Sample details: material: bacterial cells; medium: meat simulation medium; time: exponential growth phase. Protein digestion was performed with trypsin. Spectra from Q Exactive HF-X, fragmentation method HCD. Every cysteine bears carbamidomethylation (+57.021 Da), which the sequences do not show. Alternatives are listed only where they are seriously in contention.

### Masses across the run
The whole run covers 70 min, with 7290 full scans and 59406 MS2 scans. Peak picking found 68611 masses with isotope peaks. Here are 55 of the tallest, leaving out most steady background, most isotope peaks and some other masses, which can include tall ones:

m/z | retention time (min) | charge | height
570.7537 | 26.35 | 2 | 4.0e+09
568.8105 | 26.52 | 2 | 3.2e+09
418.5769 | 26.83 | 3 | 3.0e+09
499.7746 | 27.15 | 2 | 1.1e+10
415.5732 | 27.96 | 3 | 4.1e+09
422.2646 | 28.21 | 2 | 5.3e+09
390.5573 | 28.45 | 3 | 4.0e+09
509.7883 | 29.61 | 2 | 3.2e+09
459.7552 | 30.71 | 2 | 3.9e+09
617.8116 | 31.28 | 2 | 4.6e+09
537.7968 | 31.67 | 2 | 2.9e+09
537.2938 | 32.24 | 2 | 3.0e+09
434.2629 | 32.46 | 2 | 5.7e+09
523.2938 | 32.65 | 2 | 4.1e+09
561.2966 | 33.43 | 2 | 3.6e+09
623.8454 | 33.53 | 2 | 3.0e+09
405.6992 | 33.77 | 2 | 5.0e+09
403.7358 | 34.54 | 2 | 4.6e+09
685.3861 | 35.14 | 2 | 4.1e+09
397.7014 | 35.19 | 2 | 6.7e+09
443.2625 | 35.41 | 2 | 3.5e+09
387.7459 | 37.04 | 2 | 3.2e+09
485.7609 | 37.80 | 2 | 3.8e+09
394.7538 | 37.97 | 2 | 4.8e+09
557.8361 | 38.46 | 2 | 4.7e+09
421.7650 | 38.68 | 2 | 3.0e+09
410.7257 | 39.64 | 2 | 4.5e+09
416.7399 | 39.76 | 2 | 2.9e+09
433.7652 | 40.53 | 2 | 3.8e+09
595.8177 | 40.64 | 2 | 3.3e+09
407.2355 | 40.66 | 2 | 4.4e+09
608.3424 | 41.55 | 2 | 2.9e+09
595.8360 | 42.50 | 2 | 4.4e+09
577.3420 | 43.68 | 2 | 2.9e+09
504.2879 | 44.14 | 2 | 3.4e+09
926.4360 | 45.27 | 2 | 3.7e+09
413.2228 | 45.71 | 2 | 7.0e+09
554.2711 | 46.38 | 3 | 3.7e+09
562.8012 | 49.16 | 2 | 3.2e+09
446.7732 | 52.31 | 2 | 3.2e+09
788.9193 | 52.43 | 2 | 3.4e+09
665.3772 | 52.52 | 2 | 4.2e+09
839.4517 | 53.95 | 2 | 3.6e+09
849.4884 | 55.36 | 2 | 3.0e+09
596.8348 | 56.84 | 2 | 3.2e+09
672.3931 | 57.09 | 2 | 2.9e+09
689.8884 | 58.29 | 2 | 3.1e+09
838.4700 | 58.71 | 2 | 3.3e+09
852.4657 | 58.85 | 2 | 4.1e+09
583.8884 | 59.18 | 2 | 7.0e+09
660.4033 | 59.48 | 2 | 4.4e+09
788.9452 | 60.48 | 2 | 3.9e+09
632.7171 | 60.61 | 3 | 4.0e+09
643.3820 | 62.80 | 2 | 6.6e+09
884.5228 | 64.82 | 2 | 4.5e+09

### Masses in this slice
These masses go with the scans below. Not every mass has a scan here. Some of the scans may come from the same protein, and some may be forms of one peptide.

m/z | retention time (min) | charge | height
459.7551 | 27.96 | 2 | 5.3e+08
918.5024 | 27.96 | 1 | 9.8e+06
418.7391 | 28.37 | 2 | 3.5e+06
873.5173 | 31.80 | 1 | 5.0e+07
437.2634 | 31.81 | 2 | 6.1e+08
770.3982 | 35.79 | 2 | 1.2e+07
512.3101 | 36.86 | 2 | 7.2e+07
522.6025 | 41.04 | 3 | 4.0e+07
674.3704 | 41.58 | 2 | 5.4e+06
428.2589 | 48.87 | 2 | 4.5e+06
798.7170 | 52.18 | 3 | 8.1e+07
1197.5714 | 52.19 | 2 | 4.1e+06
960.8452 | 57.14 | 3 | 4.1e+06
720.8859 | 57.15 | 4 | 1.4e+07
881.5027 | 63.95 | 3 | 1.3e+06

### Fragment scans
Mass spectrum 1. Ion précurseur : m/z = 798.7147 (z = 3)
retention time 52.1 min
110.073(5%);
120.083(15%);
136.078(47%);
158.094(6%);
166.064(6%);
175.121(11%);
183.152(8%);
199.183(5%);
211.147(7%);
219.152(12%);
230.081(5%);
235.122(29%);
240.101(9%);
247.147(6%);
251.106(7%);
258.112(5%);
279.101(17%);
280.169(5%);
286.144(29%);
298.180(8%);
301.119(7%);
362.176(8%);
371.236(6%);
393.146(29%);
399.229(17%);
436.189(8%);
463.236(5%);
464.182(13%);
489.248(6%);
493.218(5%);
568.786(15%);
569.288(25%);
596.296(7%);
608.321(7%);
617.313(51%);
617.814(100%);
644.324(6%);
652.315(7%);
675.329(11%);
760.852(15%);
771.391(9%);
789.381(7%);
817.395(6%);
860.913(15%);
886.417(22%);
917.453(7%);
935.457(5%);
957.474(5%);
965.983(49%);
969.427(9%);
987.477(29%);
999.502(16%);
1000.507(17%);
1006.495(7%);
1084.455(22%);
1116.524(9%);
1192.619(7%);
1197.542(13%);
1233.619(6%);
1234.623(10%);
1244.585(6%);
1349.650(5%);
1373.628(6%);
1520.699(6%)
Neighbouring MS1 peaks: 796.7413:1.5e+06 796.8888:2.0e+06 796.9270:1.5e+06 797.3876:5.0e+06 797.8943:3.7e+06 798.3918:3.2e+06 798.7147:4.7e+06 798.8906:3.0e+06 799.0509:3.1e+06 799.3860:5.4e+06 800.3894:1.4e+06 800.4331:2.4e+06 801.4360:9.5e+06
Explained peaks: y1 +R at 175.121, y4 +ANE at 489.248, y5 +Y at 652.315, y6 +H at 789.381, y8 +PT at 987.477, y9 +E at 1116.524, y10 +Q at 1244.585, y11 +E at 1373.628, y12 +F at 1520.699, y12 2+ at 760.852, y13 2+ +I at 817.395, y14 2+ +S at 860.913, y15 2+ +L at 917.453, y16 2+ +P at 965.983, b2 +YD at 279.101, b3 +N at 393.146, b4 +A at 464.182, y1-NH3 at 158.094, y16-NH3 2+ at 957.474, a2 at 251.106, a4 at 436.189, int PLS-H2O at 280.169, int PLS at 298.180, int DNA at 301.119, imm(H) at 110.073, imm(F) at 120.083, imm(Y) at 136.078
Suggested sequence: YDNAPLSIFEQEPTHYANER
Posterior probability: 98%

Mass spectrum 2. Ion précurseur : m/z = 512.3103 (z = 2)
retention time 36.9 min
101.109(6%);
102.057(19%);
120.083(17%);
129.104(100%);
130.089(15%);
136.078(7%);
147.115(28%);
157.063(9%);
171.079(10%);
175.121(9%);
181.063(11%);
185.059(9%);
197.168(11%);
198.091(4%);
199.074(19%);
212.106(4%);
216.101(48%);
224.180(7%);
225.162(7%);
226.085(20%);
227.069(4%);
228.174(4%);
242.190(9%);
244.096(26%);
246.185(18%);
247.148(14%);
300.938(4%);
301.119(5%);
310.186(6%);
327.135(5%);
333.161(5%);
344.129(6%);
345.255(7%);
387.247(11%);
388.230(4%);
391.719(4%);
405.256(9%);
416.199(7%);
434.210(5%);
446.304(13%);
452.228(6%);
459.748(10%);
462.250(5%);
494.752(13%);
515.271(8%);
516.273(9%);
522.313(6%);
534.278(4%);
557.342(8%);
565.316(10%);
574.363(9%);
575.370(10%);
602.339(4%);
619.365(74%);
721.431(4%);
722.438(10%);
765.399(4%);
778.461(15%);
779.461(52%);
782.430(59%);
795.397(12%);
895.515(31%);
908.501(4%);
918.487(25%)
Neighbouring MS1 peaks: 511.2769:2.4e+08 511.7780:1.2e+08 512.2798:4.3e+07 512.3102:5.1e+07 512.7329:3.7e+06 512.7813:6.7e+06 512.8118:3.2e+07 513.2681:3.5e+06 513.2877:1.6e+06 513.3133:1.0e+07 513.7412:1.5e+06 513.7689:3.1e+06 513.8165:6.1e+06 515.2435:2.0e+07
Explained peaks: y1 +R at 175.121, y4 +AIY at 522.313, y5 +P at 619.365, y5 2+ at 310.186, y6 +Y at 782.430, y6 2+ at 391.719, y7 +L at 895.515, b2 +KL at 242.190, b3 +Y at 405.256, y5-NH3 at 602.339, y6-NH3 at 765.399, b2-H2O at 224.180, b2-NH3 at 225.162, b3-H2O at 387.247, b3-NH3 at 388.230, a1 at 101.109, imm(Y) at 136.078
Suggested sequence: KLYPAIYR
Posterior probability: 99%
Probable second peptide in the scan: NEGFQTVVK, 2+, precursor 511.28. Ions: y1 at 147.115, b2 at 244.096, y2 at 246.185, b3 at 301.119, y3 at 345.255, y4 at 446.304, y5 at 574.363, y6 at 721.431, y7 at 778.461

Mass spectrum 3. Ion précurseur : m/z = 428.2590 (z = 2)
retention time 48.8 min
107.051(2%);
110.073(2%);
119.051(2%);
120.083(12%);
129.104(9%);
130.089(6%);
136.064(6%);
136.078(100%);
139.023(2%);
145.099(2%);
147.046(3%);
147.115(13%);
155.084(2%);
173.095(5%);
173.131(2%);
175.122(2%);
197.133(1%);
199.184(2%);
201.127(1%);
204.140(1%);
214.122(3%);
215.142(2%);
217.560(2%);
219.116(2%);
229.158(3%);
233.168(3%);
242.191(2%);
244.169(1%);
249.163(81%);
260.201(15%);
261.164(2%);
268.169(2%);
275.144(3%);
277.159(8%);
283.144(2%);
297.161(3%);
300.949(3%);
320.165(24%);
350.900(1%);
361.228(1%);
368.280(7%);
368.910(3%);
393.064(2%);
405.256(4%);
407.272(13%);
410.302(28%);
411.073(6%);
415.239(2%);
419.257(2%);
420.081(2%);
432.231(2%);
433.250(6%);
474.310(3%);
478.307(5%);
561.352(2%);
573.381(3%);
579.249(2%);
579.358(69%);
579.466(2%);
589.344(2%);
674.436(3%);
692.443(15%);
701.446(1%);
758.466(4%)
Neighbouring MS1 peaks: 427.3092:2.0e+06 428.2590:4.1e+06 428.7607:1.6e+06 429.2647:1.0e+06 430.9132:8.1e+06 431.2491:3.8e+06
Explained peaks: y1 +K at 147.115, y2 +L at 260.201, y3 +F at 407.272, y4 +A at 478.307, y5 +T at 579.358, y6 +I at 692.443, b2 +YI at 277.159, y1-H2O at 129.104, y1-NH3 at 130.089, y2-H2O at 242.191, y5-H2O at 561.352, y6-H2O at 674.436, a2 at 249.163, prec-H2O 2+ at 419.257, int TA-CO at 145.099, int TA-H2O at 155.084, int TA at 173.095, int IT-H2O at 197.133, int IT at 215.142, int AF at 219.116, int FL-CO at 233.168, int FL at 261.164, int TAF at 320.165, int ITAF at 433.250, imm(F) at 120.083, imm(Y) at 136.078
Suggested sequence: YITAFLK
Posterior probability: 99%

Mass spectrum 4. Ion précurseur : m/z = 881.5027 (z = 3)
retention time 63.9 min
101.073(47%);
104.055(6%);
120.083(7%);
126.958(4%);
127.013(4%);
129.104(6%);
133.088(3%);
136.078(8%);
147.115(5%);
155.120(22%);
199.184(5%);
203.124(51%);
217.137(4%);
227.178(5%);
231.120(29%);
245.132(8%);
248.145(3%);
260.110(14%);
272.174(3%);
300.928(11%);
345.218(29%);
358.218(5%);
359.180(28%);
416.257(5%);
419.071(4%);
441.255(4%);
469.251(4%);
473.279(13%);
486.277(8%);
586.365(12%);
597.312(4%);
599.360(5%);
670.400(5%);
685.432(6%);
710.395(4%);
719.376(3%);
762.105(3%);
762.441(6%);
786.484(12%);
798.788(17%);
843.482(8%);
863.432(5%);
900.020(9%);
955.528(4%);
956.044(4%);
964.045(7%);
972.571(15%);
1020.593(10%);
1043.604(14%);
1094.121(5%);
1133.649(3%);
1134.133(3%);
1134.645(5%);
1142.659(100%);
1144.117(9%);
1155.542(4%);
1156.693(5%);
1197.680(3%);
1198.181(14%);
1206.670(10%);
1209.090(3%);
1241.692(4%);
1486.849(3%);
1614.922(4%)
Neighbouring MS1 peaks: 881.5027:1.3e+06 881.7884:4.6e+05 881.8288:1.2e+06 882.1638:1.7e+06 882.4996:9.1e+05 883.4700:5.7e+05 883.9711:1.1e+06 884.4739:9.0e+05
Explained peaks: y1 +K at 147.115, y3 +PT at 345.218, y4 +A at 416.257, y5 +G at 473.279, y6 +L at 586.365, y7 +V at 685.432, y8 +T at 786.484, y9 +W at 972.571, y10 +A at 1043.604, y11 +I at 1156.693, y14 +SDK at 1486.849, y15 +Q at 1614.922, y16 2+ +A at 843.482, y17 2+ +L at 900.020, y18 2+ +Q at 964.045, y19 2+ +L at 1020.593, y20 2+ +F at 1094.121, y21 2+ +P at 1142.659, y21 3+ at 762.105, b2 +VM at 231.120, b3 +Q at 359.180, y1-H2O at 129.104, y21-H2O 2+ at 1133.649, y21-NH3 2+ at 1134.133, y22-H2O 2+ at 1197.680, a2 at 203.124, int PF-CO at 217.137, int PF at 245.132, int MQ at 260.110, int PFL at 358.218, int QLAQ at 441.255, int QPFL at 486.277, int PFLQL at 599.360, int PFLQLA at 670.400, imm(Q) at 101.073, imm(M) at 104.055, imm(F) at 120.083, y21 3+ isotope at 762.441
Suggested sequence: VMQPFLQLAQSDKIAWTVLGAPTK
Posterior probability: 90%

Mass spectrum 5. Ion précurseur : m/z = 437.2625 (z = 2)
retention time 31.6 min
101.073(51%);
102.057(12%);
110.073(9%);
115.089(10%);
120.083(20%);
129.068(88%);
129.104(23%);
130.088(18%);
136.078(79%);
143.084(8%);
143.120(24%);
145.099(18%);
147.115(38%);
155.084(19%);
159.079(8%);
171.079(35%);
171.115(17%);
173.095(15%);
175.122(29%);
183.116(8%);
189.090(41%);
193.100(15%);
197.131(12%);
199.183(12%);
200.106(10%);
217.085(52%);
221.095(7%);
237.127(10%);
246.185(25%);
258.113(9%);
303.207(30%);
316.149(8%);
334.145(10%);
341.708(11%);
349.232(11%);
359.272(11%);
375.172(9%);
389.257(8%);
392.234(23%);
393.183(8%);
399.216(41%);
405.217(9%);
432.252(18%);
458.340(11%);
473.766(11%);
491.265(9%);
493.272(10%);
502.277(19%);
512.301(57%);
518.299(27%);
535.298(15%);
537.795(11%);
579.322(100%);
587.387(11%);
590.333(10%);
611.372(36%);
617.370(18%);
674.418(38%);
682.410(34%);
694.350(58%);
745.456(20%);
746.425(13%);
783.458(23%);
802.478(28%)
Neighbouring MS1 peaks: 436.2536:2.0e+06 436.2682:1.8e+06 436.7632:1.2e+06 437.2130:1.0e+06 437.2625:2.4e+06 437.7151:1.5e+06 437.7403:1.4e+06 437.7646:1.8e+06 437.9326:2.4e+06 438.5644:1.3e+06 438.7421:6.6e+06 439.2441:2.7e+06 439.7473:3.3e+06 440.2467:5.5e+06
Explained peaks: y1 +K at 147.115, y2 +V at 246.185, y3 +I at 359.272, y4 +V at 458.340, y5 +E at 587.387, y6 +S at 674.418, y7 +A at 745.456, y8 +G at 802.478, b2 +AG at 129.068, b3 +A at 200.106, y1-H2O at 129.104, y1-NH3 at 130.088, a2 at 101.073, imm(E) at 102.057
Suggested sequence: AGASEVIVK
Posterior probability: 99%

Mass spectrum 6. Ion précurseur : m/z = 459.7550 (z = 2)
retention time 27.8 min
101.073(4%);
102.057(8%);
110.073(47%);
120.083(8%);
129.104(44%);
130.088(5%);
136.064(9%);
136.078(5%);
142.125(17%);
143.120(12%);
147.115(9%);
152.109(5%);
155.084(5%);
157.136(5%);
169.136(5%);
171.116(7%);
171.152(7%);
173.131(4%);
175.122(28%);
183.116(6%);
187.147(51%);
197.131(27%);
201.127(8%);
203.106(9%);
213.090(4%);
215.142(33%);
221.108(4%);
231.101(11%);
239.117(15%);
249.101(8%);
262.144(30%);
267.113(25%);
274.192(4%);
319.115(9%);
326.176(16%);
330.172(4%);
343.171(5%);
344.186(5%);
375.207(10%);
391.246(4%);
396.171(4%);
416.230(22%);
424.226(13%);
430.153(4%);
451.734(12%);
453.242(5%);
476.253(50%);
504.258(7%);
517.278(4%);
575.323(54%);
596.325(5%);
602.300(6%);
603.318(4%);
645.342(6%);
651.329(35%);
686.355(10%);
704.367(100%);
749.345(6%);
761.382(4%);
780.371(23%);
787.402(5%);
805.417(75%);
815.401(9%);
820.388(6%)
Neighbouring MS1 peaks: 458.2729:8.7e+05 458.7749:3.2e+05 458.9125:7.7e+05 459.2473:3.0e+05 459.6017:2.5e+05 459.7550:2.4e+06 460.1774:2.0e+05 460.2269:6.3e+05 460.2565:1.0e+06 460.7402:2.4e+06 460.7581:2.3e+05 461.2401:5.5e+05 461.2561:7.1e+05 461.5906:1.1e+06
Explained peaks: y1 +R at 175.122, y3 +AE at 375.207, y4 +T at 476.253, y5 +V at 575.323, y6 +E at 704.367, y7 +T at 805.417, b2 +IT at 215.142, b3 +E at 344.186, y6-H2O at 686.355, y7-H2O at 787.402, b2-H2O at 197.131, b3-H2O at 326.176, a2 at 187.147, int VT-CO at 173.131, int VT-H2O at 183.116, int VT at 201.127, int TE-CO at 203.106, int TE-H2O at 213.090, int TE at 231.101, int TEV at 330.172, imm(E) at 102.057
Suggested sequence: ITEVTAER
Posterior probability: 90%

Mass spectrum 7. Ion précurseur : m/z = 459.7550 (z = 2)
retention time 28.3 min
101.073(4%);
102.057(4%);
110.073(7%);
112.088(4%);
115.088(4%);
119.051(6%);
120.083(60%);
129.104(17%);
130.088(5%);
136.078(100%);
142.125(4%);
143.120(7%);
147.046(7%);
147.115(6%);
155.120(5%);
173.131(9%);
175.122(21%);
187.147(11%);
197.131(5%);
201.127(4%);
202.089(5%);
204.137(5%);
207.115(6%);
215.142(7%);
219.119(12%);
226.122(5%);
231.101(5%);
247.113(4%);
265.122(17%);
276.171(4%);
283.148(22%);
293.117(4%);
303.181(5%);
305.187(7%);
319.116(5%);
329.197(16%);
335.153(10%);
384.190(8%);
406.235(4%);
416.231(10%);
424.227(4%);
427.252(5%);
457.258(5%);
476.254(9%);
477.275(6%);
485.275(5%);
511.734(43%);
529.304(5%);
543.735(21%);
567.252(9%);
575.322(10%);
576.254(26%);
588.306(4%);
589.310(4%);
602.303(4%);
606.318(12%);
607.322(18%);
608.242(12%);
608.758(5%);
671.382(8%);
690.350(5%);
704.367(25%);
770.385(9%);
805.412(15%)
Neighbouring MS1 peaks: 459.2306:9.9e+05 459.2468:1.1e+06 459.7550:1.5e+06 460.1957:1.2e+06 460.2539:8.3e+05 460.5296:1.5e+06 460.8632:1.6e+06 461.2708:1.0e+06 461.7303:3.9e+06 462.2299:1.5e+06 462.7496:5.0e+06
Same precursor as scan 6. Shared peaks include scan 6's b2, y1, y4, y5, y6 and y7.
Explained peaks: y1 +R at 175.122, y4 +TAE at 476.254, y5 +V at 575.322, y6 +E at 704.367, y7 +T at 805.412, b2 +IT at 215.142, b2-H2O at 197.131, a2 at 187.147, imm(E) at 102.057, imm(R-NH3) at 112.088
Suggested sequence: ITEVTAER
Posterior probability: 80%
Also possible: LTEGTELR (5%)
More than one peptide fits the precursor and some of the fragments.
Probable second peptide in the scan: FYEATTGK, 2+, precursor 458.73. Ions: y1 at 147.115, y2 at 204.137, y3 at 305.187, y4 at 406.235, y5 at 477.275, y6 at 606.318

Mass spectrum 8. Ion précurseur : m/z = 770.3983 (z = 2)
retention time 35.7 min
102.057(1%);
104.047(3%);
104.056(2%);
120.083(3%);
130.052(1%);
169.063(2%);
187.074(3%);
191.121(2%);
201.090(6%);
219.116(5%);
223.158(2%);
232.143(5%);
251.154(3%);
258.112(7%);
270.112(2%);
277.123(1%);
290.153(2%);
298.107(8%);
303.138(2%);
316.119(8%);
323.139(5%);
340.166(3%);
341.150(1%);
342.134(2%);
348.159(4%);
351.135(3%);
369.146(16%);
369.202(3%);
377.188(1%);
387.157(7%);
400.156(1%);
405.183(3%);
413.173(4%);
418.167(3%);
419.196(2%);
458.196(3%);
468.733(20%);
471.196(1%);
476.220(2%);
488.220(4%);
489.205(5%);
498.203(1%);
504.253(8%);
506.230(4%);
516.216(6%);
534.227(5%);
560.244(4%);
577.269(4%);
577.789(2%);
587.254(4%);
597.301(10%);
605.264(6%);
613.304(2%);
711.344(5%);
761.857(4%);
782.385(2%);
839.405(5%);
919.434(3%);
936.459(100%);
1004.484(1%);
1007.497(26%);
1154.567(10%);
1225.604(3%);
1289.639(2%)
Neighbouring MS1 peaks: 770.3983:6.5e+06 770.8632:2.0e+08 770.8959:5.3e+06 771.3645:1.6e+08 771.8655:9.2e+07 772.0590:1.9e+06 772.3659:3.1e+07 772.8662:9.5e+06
Explained peaks: y11 at 1004.484, y13 +WV at 1289.639, b2 +HL at 251.154, a2 at 223.158, imm(E) at 102.057
Suggested sequence: HLWVAAGSENAAGTR
Posterior probability: 60%

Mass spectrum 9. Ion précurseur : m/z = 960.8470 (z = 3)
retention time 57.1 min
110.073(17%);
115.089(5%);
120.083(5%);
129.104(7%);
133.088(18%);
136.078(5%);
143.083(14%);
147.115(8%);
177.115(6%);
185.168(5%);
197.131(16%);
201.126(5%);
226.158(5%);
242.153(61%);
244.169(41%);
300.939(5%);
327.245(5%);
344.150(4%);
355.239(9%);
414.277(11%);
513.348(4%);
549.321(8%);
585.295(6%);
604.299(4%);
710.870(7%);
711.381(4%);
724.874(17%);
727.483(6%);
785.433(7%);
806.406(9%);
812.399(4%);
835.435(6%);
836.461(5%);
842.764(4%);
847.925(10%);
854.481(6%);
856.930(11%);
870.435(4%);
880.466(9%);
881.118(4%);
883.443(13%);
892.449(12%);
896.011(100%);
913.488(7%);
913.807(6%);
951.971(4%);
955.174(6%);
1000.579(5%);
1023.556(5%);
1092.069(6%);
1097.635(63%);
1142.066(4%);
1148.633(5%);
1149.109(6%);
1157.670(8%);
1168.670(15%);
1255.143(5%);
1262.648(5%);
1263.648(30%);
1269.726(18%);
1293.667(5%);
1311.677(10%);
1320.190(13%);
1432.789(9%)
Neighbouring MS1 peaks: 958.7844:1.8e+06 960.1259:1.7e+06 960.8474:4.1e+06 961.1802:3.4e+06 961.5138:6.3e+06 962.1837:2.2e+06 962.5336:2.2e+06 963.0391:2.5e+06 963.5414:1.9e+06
Explained peaks: y1 +K at 147.115, y2 +P at 244.169, y4 +GL at 414.277, y5 +V at 513.348, y7 +LT at 727.483, y10 +GTD at 1000.579, y11 +P at 1097.635, y11 2+ at 549.321, y12 +A at 1168.670, y13 +T at 1269.726, y14 +Y at 1432.789, y15 2+ +H at 785.433, y20 2+ at 1092.069, y23 2+ +N[+0.9840]DL at 1263.648, y24 2+ +L at 1320.190, y24 3+ at 880.466, y25 3+ +V at 913.488, b2 +AA at 143.083, b3 +V at 242.153, b4 +L at 355.239, b6 +N[+0.9840]D at 585.295, b8 +LH at 835.435, b12 at 1311.677, b13 2+ +H at 724.874, b14 2+ +Y at 806.406, b15 2+ +T at 856.930, b16 2+ +A at 892.449, b24 2+ at 1262.648, y1-H2O at 129.104, y2-H2O at 226.158, y23-NH3 2+ at 1255.143, b12-H2O at 1293.667, b15-H2O 2+ at 847.925, b16-H2O 2+ at 883.443, a2 at 115.089, a4 at 327.245, prec-NH3 3+ at 955.174, int SL at 201.126, int LN[+0.9840]D at 344.150, imm(H) at 110.073, imm(F) at 120.083, imm(Y) at 136.078
Suggested sequence: AAVLN[+0.9840]DLHFESLHYTAPGTDLTVGLPK
Posterior probability: 95%

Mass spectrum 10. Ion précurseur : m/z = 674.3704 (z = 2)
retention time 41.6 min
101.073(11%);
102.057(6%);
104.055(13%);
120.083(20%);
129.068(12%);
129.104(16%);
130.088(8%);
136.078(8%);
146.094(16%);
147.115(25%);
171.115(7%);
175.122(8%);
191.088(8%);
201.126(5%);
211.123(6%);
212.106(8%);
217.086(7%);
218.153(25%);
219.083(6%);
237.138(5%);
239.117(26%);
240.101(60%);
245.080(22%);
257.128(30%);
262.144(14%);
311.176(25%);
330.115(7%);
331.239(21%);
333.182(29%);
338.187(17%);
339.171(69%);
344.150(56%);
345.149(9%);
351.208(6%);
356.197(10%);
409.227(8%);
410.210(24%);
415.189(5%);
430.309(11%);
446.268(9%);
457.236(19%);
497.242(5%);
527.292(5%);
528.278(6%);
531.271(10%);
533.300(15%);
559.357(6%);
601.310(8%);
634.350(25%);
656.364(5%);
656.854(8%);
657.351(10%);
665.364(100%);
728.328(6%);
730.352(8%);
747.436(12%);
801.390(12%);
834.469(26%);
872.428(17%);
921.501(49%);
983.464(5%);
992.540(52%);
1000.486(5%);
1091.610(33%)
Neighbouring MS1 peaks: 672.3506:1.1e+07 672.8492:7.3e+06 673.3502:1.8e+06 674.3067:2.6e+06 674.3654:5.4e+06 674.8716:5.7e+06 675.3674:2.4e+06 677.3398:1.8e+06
Explained peaks: y1 +K at 147.115, y2 +D at 262.144, y3 +A at 333.182, y4 +I at 446.268, y5 +S at 533.300, y6 +T at 634.350, y7 +I at 747.436, y8 +S at 834.469, y9 +S at 921.501, y10 +A at 992.540, y11 +V at 1091.610, b2 +QQ at 257.128, b3 +V at 356.197, y1-H2O at 129.104, y1-NH3 at 130.088, b2-H2O at 239.117, b2-NH3 at 240.101, b3-H2O at 338.187, b3-NH3 at 339.171, b4-H2O at 409.227, b4-NH3 at 410.210, b5-NH3 at 497.242, a1 at 101.073, prec-H2O 2+ at 665.364, int VA at 171.115, int SI at 201.126
Suggested sequence: QQVASSITSIADK
Posterior probability: 99%
Probable second peptide in the scan: MSEQAAESYGFK, 2+, precursor 674.31. Ions: b2 at 219.083, y3 at 351.208, y5 at 601.310, y6 at 730.352, y7 at 801.390, y8 at 872.428, y9 at 1000.486

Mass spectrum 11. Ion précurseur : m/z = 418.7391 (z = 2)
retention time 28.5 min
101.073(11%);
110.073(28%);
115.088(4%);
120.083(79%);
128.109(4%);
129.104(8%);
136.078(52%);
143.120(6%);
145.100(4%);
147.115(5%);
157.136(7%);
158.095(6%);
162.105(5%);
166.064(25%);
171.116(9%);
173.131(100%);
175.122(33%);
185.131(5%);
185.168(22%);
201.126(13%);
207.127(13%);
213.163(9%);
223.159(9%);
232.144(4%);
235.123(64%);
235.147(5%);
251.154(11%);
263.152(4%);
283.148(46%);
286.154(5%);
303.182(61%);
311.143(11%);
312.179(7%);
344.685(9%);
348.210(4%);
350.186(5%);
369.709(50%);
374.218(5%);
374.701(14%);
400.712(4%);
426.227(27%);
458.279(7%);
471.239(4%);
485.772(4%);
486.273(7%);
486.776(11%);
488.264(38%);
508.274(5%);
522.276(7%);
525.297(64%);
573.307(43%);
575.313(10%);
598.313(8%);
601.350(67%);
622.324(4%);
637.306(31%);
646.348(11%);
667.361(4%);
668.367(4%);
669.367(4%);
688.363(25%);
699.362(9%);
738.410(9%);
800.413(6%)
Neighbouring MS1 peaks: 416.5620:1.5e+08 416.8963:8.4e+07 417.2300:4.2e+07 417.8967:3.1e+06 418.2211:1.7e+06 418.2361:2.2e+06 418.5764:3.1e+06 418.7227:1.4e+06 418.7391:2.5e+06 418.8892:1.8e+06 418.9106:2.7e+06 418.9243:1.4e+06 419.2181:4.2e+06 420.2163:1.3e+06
Explained peaks: y1 +R at 175.122, y2 +G at 232.144, y5 +FKD at 622.324, y1-NH3 at 158.095, imm(F) at 120.083
Suggested sequence: LTFKDGR
Posterior probability: 80%

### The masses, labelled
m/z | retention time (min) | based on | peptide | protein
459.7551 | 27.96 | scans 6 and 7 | ITEVTAER | Aminopeptidase (A0A1D2LEI0)
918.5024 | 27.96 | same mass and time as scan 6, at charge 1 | ITEVTAER | Aminopeptidase (A0A1D2LEI0)
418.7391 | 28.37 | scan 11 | LTFKDGR (uncertain) | Aminopeptidase (A0A1D2LEI0), if the peptide is right
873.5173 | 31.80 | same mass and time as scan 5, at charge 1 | AGASEVIVK | Aminopeptidase (A0A1D2LEI0)
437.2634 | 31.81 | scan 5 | AGASEVIVK | Aminopeptidase (A0A1D2LEI0)
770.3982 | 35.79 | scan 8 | HLWVAAGSENAAGTR (uncertain) | Aminopeptidase (A0A1D2LEI0), if the peptide is right
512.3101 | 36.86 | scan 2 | KLYPAIYR | zwf
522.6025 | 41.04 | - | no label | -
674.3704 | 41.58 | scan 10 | QQVASSITSIADK | zwf
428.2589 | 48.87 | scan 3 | YITAFLK | AB hydrolase-1 domain-containing protein (A0A2X0QE43)
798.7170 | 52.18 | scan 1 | YDNAPLSIFEQEPTHYANER | Aminopeptidase (A0A1D2LEI0)
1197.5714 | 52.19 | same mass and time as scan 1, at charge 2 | YDNAPLSIFEQEPTHYANER | Aminopeptidase (A0A1D2LEI0)
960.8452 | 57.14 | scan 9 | AAVLN[+0.9840]DLHFESLHYTAPGTDLTVGLPK | Aminopeptidase (A0A1D2LEI0)
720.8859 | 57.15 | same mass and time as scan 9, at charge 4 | AAVLN[+0.9840]DLHFESLHYTAPGTDLTVGLPK | Aminopeptidase (A0A1D2LEI0)
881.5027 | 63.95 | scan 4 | VMQPFLQLAQSDKIAWTVLGAPTK | Aminopeptidase (A0A1D2LEI0)

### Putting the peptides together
- Scans 1, 4, 5, 6 and 9: 5 peptides of Aminopeptidase (CNY62_08700, A0A1D2LEI0). These scans cover residues 50-58, 69-88, 127-150, 199-225 and 289-296 of its 410 residues. Scans 7, 8 and 11 may belong here too.
- Scans 2 and 10: 2 peptides of Glucose-6-phosphate 1-dehydrogenase (zwf, A0A1D2LZM3). These scans cover residues 24-31 and 59-71 of its 489 residues.